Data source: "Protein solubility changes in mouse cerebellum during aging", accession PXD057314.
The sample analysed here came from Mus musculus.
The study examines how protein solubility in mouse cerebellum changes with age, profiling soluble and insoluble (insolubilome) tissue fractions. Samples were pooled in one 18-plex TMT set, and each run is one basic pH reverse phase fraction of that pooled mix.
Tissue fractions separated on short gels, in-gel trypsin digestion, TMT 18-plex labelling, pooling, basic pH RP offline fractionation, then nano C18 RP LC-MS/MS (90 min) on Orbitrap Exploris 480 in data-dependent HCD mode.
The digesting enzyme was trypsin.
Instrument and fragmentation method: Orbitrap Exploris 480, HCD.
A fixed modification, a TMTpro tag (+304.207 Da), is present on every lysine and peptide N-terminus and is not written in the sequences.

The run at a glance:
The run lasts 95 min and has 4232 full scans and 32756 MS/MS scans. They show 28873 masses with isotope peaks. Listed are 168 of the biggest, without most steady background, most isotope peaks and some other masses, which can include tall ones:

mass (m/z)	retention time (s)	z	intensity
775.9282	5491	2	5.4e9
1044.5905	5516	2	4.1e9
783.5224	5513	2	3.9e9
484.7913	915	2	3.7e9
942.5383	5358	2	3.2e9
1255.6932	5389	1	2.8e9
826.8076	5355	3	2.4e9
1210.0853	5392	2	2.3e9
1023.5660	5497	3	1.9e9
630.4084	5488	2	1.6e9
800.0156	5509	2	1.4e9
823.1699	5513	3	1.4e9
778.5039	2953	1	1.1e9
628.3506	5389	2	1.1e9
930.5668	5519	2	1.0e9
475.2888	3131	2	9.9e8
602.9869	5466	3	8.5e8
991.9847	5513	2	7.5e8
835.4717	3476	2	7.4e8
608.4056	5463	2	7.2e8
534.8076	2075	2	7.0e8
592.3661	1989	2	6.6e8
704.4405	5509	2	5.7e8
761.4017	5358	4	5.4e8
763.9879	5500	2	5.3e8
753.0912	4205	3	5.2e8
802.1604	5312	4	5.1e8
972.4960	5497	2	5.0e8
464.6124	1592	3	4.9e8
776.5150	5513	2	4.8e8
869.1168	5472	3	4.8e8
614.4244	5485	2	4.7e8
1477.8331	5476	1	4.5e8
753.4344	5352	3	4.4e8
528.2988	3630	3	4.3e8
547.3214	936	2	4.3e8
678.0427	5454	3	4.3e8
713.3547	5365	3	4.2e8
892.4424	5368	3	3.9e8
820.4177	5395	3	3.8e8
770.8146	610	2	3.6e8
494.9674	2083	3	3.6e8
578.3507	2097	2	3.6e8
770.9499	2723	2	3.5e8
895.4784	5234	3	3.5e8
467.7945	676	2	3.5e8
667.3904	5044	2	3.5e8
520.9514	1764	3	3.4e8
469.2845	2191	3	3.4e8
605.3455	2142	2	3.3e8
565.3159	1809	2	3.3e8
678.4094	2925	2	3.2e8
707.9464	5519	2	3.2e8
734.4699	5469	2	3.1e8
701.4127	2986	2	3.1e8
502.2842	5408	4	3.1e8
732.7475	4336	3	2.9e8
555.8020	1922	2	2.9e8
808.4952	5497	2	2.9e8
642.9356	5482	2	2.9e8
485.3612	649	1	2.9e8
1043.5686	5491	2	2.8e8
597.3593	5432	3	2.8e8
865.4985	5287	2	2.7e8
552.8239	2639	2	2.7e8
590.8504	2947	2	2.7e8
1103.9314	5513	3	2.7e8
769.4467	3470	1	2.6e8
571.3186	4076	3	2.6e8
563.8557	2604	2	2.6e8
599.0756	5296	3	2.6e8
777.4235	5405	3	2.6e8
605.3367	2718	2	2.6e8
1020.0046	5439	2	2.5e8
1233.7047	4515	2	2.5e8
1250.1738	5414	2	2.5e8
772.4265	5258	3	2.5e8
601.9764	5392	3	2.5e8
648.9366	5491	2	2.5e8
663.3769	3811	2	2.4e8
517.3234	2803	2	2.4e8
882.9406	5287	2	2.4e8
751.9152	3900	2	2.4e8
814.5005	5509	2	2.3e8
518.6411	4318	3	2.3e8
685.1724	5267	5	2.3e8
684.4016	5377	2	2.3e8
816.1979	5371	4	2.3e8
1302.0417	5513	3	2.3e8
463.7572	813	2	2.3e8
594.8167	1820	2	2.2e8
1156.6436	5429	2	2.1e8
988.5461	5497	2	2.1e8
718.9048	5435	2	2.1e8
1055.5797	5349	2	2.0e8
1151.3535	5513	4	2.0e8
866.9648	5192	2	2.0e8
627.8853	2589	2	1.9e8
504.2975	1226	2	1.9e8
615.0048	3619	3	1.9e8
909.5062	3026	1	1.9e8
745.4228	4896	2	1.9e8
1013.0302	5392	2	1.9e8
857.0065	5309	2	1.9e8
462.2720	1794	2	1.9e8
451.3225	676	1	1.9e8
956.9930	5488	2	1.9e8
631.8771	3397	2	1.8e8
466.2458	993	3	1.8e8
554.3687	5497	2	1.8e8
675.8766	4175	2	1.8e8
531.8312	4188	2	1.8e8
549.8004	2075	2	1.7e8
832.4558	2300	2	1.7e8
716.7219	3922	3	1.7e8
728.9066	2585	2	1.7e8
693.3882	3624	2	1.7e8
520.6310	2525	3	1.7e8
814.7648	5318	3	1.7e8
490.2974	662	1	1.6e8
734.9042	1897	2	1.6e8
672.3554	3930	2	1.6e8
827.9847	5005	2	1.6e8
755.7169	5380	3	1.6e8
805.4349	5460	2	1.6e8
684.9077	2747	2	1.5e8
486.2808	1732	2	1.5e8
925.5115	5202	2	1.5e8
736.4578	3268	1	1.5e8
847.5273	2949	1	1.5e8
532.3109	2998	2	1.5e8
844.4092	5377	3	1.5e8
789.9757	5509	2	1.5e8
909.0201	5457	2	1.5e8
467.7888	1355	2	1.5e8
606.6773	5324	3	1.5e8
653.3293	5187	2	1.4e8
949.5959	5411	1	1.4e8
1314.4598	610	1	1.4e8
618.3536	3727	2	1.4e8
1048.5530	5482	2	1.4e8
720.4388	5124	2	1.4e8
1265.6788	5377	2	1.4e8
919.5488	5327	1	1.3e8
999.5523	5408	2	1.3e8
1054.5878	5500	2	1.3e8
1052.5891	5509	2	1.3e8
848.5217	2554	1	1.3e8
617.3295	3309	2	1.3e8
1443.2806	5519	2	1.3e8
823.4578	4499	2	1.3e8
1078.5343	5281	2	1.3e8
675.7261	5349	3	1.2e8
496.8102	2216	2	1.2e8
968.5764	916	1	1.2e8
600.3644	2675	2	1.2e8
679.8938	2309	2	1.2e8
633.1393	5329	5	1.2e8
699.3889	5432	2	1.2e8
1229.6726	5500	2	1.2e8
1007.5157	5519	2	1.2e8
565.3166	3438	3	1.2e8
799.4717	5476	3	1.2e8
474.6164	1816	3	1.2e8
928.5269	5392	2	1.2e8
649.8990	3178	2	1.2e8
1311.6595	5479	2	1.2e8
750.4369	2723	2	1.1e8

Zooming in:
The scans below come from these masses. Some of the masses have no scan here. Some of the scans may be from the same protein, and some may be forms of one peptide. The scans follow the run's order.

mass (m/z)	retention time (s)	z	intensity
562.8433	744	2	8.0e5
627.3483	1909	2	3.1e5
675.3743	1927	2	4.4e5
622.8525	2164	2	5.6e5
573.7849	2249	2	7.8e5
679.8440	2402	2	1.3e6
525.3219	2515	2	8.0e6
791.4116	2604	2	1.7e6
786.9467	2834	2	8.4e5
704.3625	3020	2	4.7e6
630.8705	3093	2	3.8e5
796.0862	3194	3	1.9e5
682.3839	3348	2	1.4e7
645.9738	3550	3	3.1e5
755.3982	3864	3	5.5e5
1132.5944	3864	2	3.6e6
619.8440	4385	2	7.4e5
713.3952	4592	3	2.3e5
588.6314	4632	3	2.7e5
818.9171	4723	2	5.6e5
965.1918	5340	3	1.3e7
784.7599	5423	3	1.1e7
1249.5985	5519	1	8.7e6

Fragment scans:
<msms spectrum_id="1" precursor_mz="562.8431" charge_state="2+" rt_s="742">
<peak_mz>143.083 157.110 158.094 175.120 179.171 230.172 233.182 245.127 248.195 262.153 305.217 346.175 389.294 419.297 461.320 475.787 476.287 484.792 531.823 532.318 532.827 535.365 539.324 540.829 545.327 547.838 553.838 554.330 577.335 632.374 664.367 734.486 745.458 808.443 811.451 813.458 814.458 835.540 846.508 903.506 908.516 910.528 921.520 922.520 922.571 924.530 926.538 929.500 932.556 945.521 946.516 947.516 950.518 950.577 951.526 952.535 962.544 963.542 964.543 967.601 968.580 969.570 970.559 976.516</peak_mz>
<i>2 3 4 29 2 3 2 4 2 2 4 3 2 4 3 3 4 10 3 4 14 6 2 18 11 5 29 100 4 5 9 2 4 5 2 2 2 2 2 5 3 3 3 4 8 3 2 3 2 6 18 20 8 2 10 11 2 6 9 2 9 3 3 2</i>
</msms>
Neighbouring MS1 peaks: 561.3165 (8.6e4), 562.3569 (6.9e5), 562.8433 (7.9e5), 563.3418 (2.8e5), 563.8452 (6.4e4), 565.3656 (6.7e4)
Call: RSTITSR
Reliability: fairly confident, 90%
Next best: RSTLTSR [doubtful, 10%]
The I/L forms fit the peaks equally well.
Interpreted peaks under the best match: 554.330 prec-NH3(2+), 175.120 y1, 553.838 prec-H2O(2+), 664.367 y6, 632.374 b3-NH3, 476.287 y4, 158.094 y1-NH3, 577.335 y5, 745.458 b4-NH3, 305.217 tag ion, 245.127 y2-NH3, 157.110 y1-H2O, 461.320 b1, 346.175 y3-NH3, 475.787 b6(2+), 932.556 b6-H2O, 262.153 y2, 846.508 b5-NH3

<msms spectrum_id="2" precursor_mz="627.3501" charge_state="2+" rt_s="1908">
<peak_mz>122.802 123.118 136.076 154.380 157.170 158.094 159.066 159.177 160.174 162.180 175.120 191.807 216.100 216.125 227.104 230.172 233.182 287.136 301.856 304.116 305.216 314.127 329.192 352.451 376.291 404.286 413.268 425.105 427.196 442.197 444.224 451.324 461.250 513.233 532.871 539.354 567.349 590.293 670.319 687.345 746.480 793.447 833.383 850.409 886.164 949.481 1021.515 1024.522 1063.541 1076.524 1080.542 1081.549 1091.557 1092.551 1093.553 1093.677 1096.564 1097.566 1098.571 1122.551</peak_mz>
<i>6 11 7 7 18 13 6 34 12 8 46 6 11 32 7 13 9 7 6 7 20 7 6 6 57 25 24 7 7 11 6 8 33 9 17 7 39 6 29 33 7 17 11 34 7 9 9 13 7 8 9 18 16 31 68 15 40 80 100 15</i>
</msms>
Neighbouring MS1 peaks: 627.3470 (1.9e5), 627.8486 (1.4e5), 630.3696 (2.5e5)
Call: VYPESQAR
Reliability: confident, 99%
Interpreted peaks: 376.291 a1, 175.120 y1, 567.349 b2, 850.409 y7, 461.250 y4, 687.345 y6, 670.319 y6-NH3, 404.286 b1, 305.216 tag ion, 793.447 b4, 158.094 y1-NH3, 442.197 internal PESQ, 833.383 y7-NH3, 513.233 internal PESQA, 287.136 y5-NH3(2+), 136.076 immonium Y, 539.354 a2, 590.293 y5, 444.224 y4-NH3

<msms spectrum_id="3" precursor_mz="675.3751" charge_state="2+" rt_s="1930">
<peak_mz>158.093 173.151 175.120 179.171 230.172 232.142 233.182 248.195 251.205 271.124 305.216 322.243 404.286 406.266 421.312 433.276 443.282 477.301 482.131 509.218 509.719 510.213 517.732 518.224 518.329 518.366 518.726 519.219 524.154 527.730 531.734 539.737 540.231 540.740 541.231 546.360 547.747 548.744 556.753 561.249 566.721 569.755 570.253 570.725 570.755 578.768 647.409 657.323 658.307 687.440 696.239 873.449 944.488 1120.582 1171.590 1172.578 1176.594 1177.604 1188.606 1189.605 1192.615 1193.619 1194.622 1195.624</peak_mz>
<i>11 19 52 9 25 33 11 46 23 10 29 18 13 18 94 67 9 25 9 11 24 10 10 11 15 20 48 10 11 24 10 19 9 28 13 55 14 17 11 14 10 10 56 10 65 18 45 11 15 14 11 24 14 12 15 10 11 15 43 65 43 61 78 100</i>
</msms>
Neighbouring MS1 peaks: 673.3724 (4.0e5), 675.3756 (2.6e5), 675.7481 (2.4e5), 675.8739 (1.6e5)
Call: TAPLGSTGEGR
Reliability: fairly confident, 90%
Interpreted peaks: 546.360 a3, 175.120 y1, 232.142 y2, 305.216 tag ion, 477.301 b2, 873.449 y9, 406.266 b1, 944.488 y10, 687.440 b4, 158.093 y1-NH3

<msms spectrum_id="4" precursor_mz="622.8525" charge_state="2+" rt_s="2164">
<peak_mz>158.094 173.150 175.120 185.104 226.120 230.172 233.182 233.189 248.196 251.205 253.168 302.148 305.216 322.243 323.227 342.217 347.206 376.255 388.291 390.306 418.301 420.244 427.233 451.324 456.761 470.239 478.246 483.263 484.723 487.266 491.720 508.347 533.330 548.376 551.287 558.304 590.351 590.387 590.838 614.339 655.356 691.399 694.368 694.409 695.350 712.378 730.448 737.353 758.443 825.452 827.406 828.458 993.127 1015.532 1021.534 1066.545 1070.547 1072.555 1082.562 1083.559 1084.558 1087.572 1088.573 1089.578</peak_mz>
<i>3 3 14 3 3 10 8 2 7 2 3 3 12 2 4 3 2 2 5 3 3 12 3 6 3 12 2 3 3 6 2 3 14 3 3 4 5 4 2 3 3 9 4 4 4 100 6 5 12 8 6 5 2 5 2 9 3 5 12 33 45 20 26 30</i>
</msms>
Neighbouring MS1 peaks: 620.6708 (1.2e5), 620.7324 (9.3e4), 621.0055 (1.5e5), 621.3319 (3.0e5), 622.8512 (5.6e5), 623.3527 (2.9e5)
Call: LDGPAPAGSR
Reliability: confident, 99%
Interpreted peaks: 712.378 y8, 175.120 y1, 533.330 b2, 758.443 b5, 470.239 y5-NH3, 305.216 tag ion, 827.406 y9, 487.266 y5, 730.448 a5, 590.351 b3, 695.350 y8-NH3, 558.304 y6, 694.368 y8-H2O, 390.306 a1, 158.094 y1-NH3, 418.301 b1, 302.148 y3-NH3, 614.339 prec-NH3(2+), 226.120 internal GPA, 655.356 y7

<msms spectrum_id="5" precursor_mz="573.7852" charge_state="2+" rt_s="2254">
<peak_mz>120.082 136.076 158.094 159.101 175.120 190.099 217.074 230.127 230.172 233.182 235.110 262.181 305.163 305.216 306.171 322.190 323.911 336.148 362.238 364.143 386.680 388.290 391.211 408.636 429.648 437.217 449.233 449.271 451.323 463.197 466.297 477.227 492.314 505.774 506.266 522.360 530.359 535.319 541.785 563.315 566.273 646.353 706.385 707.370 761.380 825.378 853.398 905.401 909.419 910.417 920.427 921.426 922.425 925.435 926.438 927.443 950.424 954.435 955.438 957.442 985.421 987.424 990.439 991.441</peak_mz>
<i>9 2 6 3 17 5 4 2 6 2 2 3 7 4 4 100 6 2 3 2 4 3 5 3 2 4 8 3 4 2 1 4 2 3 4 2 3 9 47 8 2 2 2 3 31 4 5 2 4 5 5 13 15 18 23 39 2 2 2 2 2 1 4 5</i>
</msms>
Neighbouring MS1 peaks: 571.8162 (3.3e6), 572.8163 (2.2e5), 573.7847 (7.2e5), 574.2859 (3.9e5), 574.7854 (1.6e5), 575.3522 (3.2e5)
Call: GSNM[Oxidation]DFR
Reliability: confident, 99%
Interpreted peaks: 322.190 y2, 541.785 prec-CH4SO(2+), 761.380 b5-CH4SO, 175.120 y1, 120.082 immonium F, 535.319 a3, 563.315 b3, 305.163 y2-NH3, 158.094 y1-NH3, 305.216 tag ion, 437.217 y3, 825.378 b5, 362.238 b1, 449.271 b2, 646.353 b4-CH4SO, 954.435 b6-H2O

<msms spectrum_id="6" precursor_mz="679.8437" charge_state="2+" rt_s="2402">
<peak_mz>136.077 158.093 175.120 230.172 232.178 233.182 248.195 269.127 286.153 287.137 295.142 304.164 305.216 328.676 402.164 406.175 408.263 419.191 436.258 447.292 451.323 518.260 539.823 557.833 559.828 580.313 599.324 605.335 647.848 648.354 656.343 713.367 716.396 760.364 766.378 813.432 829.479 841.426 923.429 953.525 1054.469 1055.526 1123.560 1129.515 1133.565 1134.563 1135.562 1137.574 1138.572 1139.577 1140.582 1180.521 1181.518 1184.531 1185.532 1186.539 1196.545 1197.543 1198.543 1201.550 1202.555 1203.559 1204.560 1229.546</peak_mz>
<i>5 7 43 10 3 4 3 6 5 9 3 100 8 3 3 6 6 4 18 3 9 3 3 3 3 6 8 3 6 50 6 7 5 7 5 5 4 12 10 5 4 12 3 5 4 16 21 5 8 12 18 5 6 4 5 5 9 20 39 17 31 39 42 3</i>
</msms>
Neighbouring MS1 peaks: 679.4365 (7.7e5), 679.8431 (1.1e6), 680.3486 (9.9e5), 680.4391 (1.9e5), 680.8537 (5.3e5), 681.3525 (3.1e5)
Call: MYGGQVDER
Reliability: confident, 99%
Interpreted peaks: 304.164 y2, 175.120 y1, 436.258 b1, 1055.526 b7, 841.426 b5, 923.429 y8, 287.137 y2-NH3, 599.324 b2, 305.216 tag ion, 760.364 y7, 158.093 y1-NH3, 713.367 b4, 656.343 b3, 406.175 internal YGGQ, 408.263 a1, 813.432 a5, 136.077 immonium Y, 286.153 y2-H2O, 419.191 y3, 402.164 y3-NH3, 518.260 y4

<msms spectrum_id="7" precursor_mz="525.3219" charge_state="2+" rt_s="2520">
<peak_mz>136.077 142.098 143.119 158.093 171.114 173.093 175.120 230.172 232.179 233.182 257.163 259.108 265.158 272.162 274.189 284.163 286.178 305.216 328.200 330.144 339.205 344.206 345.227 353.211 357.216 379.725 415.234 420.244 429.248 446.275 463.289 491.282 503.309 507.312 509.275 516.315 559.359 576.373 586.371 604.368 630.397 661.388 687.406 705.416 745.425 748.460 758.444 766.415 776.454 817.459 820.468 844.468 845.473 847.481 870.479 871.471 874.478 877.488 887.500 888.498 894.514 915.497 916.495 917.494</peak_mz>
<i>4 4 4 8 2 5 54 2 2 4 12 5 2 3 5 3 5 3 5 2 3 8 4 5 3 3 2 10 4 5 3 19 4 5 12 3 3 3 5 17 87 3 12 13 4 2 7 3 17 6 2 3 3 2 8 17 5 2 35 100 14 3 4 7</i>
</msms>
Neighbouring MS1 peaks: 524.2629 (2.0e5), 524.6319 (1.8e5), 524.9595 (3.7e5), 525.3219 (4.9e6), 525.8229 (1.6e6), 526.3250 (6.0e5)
Call: DAITAVR
Reliability: confident, 99%
Interpreted peaks: 630.397 y6, 175.120 y1, 491.282 b2, 776.454 b5, 604.368 b3, 705.416 b4, 257.163 y2-NH3, 687.406 b4-H2O, 420.244 b1, 158.093 y1-NH3, 758.444 b5-H2O, 446.275 y4, 328.200 y3-NH3, 173.093 internal TA, 286.178 internal AIT, 274.189 y2, 429.248 y4-NH3, 345.227 y3, 143.119 internal AV-CO, 305.216 tag ion, 559.359 y5, 357.216 internal AITA, 516.315 prec-H2O(2+), 463.289 a2, 576.373 a3, 272.162 internal TAV, 748.460 a5, 171.114 internal AV

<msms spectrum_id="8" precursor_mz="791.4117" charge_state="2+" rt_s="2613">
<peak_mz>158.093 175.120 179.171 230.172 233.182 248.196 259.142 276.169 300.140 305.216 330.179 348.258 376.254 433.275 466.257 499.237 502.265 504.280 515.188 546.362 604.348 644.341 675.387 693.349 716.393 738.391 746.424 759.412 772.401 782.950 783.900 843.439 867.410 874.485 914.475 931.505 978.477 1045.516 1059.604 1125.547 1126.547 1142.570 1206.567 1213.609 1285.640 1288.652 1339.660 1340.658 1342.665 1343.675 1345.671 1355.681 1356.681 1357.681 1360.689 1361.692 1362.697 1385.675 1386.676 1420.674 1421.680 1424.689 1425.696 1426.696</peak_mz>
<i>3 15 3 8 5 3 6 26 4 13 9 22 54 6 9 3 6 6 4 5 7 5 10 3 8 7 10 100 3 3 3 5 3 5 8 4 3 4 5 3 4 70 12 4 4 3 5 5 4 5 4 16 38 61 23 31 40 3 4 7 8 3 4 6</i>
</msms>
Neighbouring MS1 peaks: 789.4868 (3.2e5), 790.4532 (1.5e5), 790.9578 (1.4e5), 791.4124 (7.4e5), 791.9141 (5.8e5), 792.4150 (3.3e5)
Call: APMAAQGM[Oxidation]VETR
Reliability: confident, 99%
Interpreted peaks: 759.412 prec-CH4SO(2+), 1142.570 y11-CH4SO, 376.254 b1, 276.169 y2, 348.258 a1, 175.120 y1, 305.216 tag ion, 1206.567 y11, 675.387 b4, 746.424 b5, 914.475 b7-NH3, 604.348 b3, 504.280 y4, 259.142 y2-NH3, 874.485 b6, 843.439 y8-CH4SO, 644.341 y6-CH4SO, 931.505 b7, 1045.516 y10-CH4SO, 300.140 internal PMA, 158.093 y1-NH3, 1288.652 b10-H2O, 499.237 internal PMAAQ, 978.477 y9, 772.401 y7-CH4SO

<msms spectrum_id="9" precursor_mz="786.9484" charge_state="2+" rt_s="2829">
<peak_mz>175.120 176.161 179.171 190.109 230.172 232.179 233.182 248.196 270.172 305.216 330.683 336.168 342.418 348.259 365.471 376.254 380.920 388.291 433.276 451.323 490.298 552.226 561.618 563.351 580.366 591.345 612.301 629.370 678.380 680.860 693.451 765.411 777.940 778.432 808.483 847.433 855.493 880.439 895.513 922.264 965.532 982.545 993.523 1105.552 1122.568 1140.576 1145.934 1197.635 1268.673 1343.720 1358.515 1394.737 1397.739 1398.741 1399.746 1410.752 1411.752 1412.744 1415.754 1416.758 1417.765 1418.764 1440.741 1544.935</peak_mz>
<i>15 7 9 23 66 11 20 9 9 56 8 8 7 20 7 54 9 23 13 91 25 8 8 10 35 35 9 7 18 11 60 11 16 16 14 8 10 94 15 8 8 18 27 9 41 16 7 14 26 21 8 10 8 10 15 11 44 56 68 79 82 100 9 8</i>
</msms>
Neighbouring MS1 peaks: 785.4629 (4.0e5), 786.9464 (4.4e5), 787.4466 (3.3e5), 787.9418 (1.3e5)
Call: ANTSSDLEK
Reliability: confident, 99%
Interpreted peaks: 880.439 b6, 451.323 y1, 693.451 y3, 305.216 tag ion, 376.254 b1, 1122.568 b8, 580.366 y2, 591.345 b3, 993.523 b7, 490.298 b2, 348.259 a1, 678.380 b4, 982.545 y6, 777.940 prec-H2O(2+), 778.432 prec-NH3(2+), 895.513 y5, 1197.635 y8, 808.483 y4, 765.411 b5, 563.351 a3, 965.532 a7

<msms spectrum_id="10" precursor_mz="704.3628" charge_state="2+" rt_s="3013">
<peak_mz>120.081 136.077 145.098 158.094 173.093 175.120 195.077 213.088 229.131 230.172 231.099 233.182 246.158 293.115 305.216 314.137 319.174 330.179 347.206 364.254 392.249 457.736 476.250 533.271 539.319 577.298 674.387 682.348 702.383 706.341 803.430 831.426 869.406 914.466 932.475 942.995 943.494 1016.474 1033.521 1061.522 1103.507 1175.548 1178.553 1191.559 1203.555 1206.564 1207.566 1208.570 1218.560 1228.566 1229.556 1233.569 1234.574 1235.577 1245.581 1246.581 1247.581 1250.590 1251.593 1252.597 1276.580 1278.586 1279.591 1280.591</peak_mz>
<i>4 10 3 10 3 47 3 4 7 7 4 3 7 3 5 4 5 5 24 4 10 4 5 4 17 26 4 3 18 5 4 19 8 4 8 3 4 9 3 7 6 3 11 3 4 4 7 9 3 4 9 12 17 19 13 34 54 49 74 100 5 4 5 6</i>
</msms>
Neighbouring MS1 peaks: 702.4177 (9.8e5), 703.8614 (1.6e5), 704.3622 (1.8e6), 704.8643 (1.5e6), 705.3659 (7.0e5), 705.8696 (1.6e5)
Call: SFYETETAR
Reliability: confident, 99%
Interpreted peaks: 175.120 y1, 577.298 y5, 347.206 y3, 831.426 b4, 702.383 b3, 539.319 b2, 136.077 immonium Y, 158.094 y1-NH3, 392.249 b1, 1016.474 y8, 932.475 b5, 869.406 y7, 1061.522 b6, 229.131 y2-NH3, 246.158 y2, 476.250 y4, 330.179 y3-NH3, 706.341 y6, 305.216 tag ion, 803.430 a4, 674.387 a3, 914.466 b5-H2O, 364.254 a1, 120.081 immonium F, 1033.521 a6

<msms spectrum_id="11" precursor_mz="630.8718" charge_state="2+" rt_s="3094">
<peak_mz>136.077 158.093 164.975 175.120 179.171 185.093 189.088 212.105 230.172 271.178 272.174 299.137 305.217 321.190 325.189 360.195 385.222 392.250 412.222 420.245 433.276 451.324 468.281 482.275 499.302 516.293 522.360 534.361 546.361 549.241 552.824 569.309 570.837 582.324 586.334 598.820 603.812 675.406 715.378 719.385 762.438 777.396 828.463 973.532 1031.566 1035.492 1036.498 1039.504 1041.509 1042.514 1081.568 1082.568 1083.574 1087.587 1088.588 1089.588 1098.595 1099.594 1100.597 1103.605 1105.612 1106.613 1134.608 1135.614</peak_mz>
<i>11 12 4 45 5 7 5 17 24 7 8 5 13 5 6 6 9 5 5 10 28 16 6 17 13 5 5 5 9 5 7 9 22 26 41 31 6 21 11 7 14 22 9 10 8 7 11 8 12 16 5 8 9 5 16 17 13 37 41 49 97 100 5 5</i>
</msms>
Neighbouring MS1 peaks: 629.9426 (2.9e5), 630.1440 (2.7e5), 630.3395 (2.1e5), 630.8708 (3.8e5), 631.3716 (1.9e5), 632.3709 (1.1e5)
Call: QLESPNLR
Reliability: confident, 99%
Interpreted peaks: 175.120 y1, 586.334 y5, 433.276 b1, 675.406 b3, 482.275 y4-NH3, 762.438 b4, 305.217 tag ion, 499.302 y4, 158.093 y1-NH3, 715.378 y6, 973.532 b6, 569.309 y5-NH3, 828.463 y7, 385.222 y3-NH3, 546.361 b2, 271.178 y2-NH3, 325.189 internal PNL, 412.222 internal SPNL, 299.137 internal SPN

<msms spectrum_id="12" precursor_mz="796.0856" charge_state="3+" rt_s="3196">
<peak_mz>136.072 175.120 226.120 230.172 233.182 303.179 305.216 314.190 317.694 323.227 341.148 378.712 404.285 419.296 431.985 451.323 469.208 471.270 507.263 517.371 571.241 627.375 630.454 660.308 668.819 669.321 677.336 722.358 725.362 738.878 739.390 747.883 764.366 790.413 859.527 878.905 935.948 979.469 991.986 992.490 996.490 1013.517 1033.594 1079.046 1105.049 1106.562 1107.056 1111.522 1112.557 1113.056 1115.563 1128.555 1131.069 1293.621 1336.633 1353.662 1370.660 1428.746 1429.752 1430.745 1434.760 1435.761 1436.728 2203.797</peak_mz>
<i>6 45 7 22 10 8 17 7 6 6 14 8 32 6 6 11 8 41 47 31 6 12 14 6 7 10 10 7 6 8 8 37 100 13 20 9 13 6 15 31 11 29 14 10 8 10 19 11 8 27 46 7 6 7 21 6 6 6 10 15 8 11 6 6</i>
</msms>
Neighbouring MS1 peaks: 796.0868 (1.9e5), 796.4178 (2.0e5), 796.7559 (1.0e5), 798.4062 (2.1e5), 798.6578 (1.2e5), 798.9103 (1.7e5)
Call: VILNDSSPQDQEERPAQR
Reliability: confident, 99%
Interpreted peaks: 764.366 y13(2+), 507.263 y8(2+), 175.120 y1, 471.270 y4, 404.285 b1, 992.490 y17(2+) isotope, 517.371 b2, 1013.517 y8, 1336.633 y11-NH3, 859.527 b5, 1107.056 b17(2+) isotope, 305.216 tag ion, 991.986 y17(2+), 630.454 b3, 1033.594 b7, 341.148 internal PQD, 790.413 prec-NH3(3+), 627.375 y5, 996.490 y8-NH3, 1111.522 y9-NH3, 677.336 y11(2+), 1106.562 b17(2+), 669.321 y11-NH3(2+) isotope, 878.905 y15(2+), 739.390 y6-NH3, 378.712 y6(2+), 303.179 y2, 469.208 internal PQDQ, 1128.555 y9, 314.190 y5(2+), 668.819 y11-NH3(2+), 226.120 internal PQ, 1353.662 y11

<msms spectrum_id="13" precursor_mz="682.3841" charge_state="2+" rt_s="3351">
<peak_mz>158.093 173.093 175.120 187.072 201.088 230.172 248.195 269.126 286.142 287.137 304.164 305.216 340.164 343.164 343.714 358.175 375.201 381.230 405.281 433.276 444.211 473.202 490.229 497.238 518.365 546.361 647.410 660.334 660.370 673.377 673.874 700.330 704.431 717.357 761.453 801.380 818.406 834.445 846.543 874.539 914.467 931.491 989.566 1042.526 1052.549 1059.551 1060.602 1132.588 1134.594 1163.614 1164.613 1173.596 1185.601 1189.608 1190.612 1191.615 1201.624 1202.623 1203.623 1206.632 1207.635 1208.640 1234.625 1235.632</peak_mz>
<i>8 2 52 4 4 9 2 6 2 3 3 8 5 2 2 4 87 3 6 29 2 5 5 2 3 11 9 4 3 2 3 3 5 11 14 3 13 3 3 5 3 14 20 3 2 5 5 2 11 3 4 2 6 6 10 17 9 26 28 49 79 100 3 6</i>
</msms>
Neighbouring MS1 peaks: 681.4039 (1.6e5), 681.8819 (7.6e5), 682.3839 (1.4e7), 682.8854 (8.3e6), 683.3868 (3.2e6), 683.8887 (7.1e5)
Call: QLTGGLDAER
Reliability: confident, 99%
Interpreted peaks: 375.201 y3, 175.120 y1, 433.276 b1, 989.566 b7, 761.453 b5, 931.491 y9, 818.406 y8, 546.361 b2, 717.357 y7, 647.410 b3, 158.093 y1-NH3, 305.216 tag ion, 405.281 a1, 704.431 b4, 490.229 y4, 473.202 y4-NH3, 874.539 b6, 1060.602 b8, 660.334 y6, 358.175 y3-NH3, 201.088 internal AE, 187.072 internal DA, 287.137 y2-NH3, 304.164 y2, 846.543 a6, 518.365 a2, 700.330 y7-NH3, 673.874 prec-NH3(2+), 801.380 y8-NH3, 914.467 y9-NH3, 343.164 internal GGLD, 673.377 prec-H2O(2+), 286.142 internal GLD, 173.093 internal AE-CO

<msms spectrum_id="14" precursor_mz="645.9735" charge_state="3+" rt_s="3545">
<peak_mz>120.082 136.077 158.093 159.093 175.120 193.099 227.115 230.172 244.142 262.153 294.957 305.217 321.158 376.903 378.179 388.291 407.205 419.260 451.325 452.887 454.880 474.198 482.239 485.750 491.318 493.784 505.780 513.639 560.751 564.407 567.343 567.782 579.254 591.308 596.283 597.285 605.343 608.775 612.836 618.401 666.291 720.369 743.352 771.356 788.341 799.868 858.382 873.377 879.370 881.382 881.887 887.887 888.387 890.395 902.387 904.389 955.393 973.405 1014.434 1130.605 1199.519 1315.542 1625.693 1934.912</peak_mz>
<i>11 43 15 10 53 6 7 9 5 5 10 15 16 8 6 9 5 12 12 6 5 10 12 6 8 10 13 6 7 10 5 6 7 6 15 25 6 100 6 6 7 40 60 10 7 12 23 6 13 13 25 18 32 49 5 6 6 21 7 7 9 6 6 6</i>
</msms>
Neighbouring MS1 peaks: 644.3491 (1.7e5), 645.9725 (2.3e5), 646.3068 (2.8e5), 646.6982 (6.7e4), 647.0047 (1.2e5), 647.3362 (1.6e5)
Call: GGWDSRDDFNSGYR
Reliability: confident, 99%
Interpreted peaks: 608.775 y10(2+), 743.352 y6, 175.120 y1, 136.077 immonium Y, 720.369 b4, 597.285 b8(2+), 858.382 y7, 973.405 y8, 321.158 y2-NH3, 305.217 tag ion, 596.283 y5, 158.093 y1-NH3, 419.260 b2, 482.239 y4, 799.868 b12(2+), 120.082 immonium F, 159.093 immonium W, 474.198 internal DSRD, 771.356 b11(2+), 1199.519 y10-NH3, 579.254 y5-NH3, 666.291 y11(2+), 605.343 b3, 955.393 y8-H2O, 378.179 y3-NH3, 244.142 internal SR

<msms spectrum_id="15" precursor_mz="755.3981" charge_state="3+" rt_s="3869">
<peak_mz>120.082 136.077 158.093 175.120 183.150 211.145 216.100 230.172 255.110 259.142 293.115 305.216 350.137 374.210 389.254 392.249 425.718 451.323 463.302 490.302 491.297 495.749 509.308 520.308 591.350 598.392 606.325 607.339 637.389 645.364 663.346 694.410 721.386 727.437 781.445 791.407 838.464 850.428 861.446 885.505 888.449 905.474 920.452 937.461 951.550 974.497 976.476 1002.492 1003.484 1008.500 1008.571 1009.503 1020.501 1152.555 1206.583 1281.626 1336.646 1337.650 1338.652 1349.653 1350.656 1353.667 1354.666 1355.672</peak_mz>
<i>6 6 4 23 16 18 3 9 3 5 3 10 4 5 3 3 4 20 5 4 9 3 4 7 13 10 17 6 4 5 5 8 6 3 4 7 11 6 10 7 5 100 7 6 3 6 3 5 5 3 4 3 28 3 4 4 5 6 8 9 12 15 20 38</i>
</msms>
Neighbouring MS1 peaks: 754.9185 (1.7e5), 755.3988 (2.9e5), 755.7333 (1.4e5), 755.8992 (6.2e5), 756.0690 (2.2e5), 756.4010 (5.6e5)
Call: SQSNESAGSQVGTEFK
Reliability: fairly confident, 90%
Interpreted peaks: 451.323 y1, 305.216 tag ion, 598.392 y2, 885.505 y5, 520.308 b2, 850.428 b5, 120.082 immonium F, 607.339 b3, 721.386 b4, 937.461 b6, 392.249 b1, 1152.555 b9, 1009.503 b7 isotope, 727.437 y3, 1008.500 b7

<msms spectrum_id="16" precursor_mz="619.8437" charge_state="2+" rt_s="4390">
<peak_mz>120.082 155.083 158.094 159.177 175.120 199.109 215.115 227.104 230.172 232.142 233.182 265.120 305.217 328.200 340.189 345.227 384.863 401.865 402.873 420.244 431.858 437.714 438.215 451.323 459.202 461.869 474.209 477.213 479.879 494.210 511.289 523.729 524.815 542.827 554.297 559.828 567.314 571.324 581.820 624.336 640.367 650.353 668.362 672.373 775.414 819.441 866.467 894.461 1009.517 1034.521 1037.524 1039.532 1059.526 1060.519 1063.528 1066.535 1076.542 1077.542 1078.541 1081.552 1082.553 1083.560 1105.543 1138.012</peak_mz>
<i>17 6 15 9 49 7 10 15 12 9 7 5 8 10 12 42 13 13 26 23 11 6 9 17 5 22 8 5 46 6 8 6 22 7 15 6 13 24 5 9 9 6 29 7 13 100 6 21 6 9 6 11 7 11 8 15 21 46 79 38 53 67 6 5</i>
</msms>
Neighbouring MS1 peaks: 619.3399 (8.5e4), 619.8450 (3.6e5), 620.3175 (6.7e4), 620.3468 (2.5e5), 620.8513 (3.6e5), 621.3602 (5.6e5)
Call: DFTPELGR
Reliability: confident, 99%
Interpreted peaks: 819.441 y7, 175.120 y1, 345.227 y3, 668.362 b3, 571.324 y5, 420.244 b1, 894.461 b5, 120.082 immonium F, 554.297 y5-NH3, 158.094 y1-NH3, 567.314 b2, 340.189 internal PEL, 215.115 y2-NH3, 328.200 y3-NH3, 232.142 y2, 640.367 a3, 305.217 tag ion, 672.373 y6, 650.353 b3-H2O, 866.467 a5

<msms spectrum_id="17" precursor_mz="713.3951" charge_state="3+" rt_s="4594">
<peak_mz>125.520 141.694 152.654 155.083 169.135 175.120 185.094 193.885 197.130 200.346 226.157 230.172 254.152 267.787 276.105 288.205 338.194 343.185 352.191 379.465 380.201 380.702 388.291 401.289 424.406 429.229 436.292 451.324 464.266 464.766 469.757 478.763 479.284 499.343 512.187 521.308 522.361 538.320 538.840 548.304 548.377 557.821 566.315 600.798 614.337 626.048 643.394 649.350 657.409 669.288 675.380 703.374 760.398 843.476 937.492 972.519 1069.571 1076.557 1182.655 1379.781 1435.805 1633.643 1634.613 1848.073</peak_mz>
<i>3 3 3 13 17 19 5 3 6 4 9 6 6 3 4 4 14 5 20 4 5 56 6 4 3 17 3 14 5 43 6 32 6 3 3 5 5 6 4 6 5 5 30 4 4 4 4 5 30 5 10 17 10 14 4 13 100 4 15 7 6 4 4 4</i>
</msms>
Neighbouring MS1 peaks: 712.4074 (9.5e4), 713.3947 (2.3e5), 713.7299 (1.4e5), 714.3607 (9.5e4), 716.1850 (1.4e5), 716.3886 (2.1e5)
Call: SSSHGPVLPEADQQILR
Reliability: confident, 99%
Interpreted peaks: 1069.571 y9, 380.702 b5(2+), 478.763 b7(2+), 657.409 y5, 566.315 b3, 352.191 b4(2+), 175.120 y1, 429.229 b6(2+), 169.135 internal PV-CO, 703.374 b4, 1182.655 y10, 843.476 y7, 972.519 y8, 155.083 internal GP, 760.398 b5, 675.380 a4, 197.130 internal PV, 548.304 b3-H2O, 479.284 b2, 538.320 a3, 254.152 internal GPV, 469.757 b7-H2O(2+), 1435.805 y13, 343.185 b4-H2O(2+), 669.288 internal PEADQQ, 288.205 y2, 401.289 y3

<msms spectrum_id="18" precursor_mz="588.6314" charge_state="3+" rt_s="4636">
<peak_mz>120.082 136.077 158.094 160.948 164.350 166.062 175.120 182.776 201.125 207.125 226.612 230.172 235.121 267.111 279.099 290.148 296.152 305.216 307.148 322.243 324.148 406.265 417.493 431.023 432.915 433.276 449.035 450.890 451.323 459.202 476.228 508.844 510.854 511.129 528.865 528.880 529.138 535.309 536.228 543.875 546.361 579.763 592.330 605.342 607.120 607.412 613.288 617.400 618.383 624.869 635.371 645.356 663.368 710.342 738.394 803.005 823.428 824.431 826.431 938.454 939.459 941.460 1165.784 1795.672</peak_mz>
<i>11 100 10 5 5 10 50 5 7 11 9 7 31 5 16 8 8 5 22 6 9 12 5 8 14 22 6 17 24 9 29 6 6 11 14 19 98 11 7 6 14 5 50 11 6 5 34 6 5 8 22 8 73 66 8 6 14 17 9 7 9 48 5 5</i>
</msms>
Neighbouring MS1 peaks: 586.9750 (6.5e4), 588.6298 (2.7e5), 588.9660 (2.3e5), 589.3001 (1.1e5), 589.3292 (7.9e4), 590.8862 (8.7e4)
Call: TEGAYDLPHWDR
Reliability: confident, 99%
Interpreted peaks: 136.077 immonium Y, 663.368 b4, 710.342 y5, 175.120 y1, 592.330 b3, 941.460 b6, 613.288 y4, 235.121 internal PH, 476.228 y3, 635.371 a4, 307.148 y4(2+), 279.099 internal YD, 823.428 y6, 406.265 b1, 207.125 internal PH-CO, 535.309 b2, 158.094 y1-NH3, 826.431 b5, 459.202 y3-NH3, 324.148 internal HW, 296.152 internal HW-CO, 645.356 b4-H2O, 290.148 y2, 938.454 y7, 536.228 internal PHWD, 305.216 tag ion

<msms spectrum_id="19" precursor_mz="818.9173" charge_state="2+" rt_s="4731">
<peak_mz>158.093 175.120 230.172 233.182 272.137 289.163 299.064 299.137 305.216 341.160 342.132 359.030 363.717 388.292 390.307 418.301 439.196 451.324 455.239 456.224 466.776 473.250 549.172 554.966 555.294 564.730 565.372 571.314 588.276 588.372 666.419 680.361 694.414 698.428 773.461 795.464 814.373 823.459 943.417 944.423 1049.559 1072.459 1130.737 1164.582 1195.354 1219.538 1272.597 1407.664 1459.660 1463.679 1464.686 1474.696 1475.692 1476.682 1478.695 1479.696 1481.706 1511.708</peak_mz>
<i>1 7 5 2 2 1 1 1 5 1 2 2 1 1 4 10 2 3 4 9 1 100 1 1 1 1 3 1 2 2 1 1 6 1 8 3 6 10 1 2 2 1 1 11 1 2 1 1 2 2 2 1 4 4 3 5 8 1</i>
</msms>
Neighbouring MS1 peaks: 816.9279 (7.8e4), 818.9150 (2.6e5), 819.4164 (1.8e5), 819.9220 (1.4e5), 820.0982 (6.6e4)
Call: LFEEPEDPSNR
Reliability: confident, 99%
Interpreted peaks: 473.250 y4, 1164.582 b7, 823.459 b4, 418.301 b1, 456.224 y4-NH3, 175.120 y1, 814.373 y7, 694.414 b3, 305.216 tag ion, 390.307 a1, 455.239 y4-H2O, 795.464 a4, 565.372 b2, 588.276 y5, 272.137 y2-NH3, 1219.538 y10, 342.132 internal PED, 1049.559 b6, 1072.459 y9, 943.417 y8, 299.137 internal PSN, 158.093 y1-NH3, 289.163 y2, 666.419 a3

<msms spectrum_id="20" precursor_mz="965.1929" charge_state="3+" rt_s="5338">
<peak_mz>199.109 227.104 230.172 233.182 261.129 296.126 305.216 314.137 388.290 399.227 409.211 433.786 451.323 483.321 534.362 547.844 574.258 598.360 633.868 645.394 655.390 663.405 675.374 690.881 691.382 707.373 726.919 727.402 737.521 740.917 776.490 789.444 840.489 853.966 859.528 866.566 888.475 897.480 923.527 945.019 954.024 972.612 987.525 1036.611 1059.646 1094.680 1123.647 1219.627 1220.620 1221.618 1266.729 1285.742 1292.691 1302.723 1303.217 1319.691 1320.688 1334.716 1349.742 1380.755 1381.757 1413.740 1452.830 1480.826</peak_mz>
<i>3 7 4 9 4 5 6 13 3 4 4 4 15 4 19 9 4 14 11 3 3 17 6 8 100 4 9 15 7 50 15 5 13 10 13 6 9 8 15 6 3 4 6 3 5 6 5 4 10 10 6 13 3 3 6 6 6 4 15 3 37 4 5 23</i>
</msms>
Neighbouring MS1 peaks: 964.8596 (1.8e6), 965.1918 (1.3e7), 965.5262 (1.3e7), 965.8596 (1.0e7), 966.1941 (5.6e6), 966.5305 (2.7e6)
Call: KEVEGDDVPESIM[Oxidation]LEM[Oxidation]K
Reliability: confident, 99%
Interpreted peaks: 691.382 b7(2+), 740.917 b8(2+), 1381.757 b7, 1480.826 b8, 534.362 y2-CH4SO, 663.405 y3-CH4SO, 451.323 y1, 776.490 y4-CH4SO, 923.527 y5-CH4SO, 727.402 y3, 1349.742 y9-CH4SO, 598.360 y2, 314.137 internal PES, 840.489 y4, 633.868 b6(2+), 853.966 b10(2+), 888.475 b11-H2O(2+), 547.844 b4(2+), 897.480 b11(2+), 227.104 internal PE, 737.521 b1, 675.374 y9-CH4SO(2+), 987.525 y5, 945.019 b12-H2O(2+), 1094.680 b4, 866.566 b2, 1266.729 b6, 305.216 tag ion, 789.444 b9(2+), 1123.647 y7-CH4SO, 296.126 internal PES-H2O, 1452.830 a8, 1413.740 y9, 574.258 internal PESIM[Oxidation], 483.321 b3(2+), 707.373 y9(2+), 261.129 internal IM[Oxidation], 433.786 b2(2+), 954.024 b12(2+), 199.109 internal PE-CO, 1036.611 y6-CH4SO

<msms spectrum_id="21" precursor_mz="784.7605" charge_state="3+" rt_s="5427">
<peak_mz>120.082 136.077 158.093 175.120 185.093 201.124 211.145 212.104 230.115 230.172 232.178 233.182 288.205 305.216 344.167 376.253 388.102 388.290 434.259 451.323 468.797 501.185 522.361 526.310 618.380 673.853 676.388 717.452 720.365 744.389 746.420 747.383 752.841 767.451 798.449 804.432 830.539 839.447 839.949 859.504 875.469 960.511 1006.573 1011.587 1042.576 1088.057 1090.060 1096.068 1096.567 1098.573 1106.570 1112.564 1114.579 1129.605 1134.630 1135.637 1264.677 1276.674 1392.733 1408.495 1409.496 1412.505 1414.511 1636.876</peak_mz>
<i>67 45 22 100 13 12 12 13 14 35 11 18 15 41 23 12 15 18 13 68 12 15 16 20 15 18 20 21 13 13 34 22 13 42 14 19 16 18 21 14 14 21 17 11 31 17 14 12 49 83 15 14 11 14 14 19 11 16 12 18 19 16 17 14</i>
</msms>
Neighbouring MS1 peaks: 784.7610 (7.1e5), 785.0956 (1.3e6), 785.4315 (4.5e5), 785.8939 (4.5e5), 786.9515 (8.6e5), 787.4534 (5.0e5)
Call: ELEREQEQFLAASLQTR
Reliability: confident, 99%
Interpreted peaks: 175.120 y1, 120.082 immonium F, 305.216 tag ion, 746.420 y7, 747.383 b9(2+), 158.093 y1-NH3, 839.949 b11(2+) isotope, 676.388 b3, 1135.637 y10 isotope, 673.853 b8(2+), 839.447 b11(2+), 1006.573 y9, 859.504 y8, 1134.630 y10, 230.115 internal AAS, 434.259 b1, 212.104 internal AAS-H2O

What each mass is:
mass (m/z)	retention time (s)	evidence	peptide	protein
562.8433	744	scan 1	RSTITSR	H2bc4 (or a close relative)
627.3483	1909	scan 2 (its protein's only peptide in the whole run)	VYPESQAR	Fstl5 (rests on one peptide)
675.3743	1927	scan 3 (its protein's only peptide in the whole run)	TAPLGSTGEGR	Rel (rests on one peptide)
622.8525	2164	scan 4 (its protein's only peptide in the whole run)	LDGPAPAGSR	Apc2 (rests on one peptide)
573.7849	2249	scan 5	GSNM[Oxidation]DFR	Eif4h
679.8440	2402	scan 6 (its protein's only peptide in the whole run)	MYGGQVDER	Sik3 (rests on one peptide)
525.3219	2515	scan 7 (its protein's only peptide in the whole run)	DAITAVR	Col6a3 (rests on one peptide)
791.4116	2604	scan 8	APMAAQGM[Oxidation]VETR	Gna13
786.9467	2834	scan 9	ANTSSDLEK	Ranbp2
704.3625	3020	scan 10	SFYETETAR	Atg2b
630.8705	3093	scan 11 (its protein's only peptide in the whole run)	QLESPNLR	Kl (rests on one peptide)
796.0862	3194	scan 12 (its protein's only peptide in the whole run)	VILNDSSPQDQEERPAQR	Traf3ip2 (rests on one peptide)
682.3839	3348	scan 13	QLTGGLDAER	Eif4g3
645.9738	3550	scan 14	GGWDSRDDFNSGYR	Eif4h
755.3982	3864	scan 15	SQSNESAGSQVGTEFK	Ranbp2
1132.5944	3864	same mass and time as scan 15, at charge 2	SQSNESAGSQVGTEFK	Ranbp2
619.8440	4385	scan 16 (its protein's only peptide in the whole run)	DFTPELGR	Gemin2 (rests on one peptide)
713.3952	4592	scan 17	SSSHGPVLPEADQQILR	Atg2b
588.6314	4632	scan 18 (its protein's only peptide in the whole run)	TEGAYDLPHWDR	Dcbld2 (rests on one peptide)
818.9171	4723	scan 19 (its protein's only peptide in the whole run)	LFEEPEDPSNR	Ppp2r2a (or a close relative) (rests on one peptide)
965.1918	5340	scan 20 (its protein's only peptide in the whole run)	KEVEGDDVPESIM[Oxidation]LEM[Oxidation]K	Hnrnpul2 (rests on one peptide)
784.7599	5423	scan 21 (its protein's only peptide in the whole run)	ELEREQEQFLAASLQTR	Rbsn (rests on one peptide)
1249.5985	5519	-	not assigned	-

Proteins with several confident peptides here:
- Scans 5 and 14: 2 peptides of Eukaryotic translation initiation factor 4H (Eif4h, Q9WUK2). These scans cover residues 146-159 and 192-198 of its 248 residues.
- Scans 9 and 15: 2 peptides of E3 SUMO-protein ligase RanBP2 (Ranbp2, Q9ERU9). These scans cover residues 1662-1677 and 1827-1835 of its 3053 residues.
- Scans 10 and 17: 2 peptides of Autophagy-related protein 2 homolog B (Atg2b, Q80XK6). These scans cover residues 389-397 and 1393-1409 of its 2075 residues.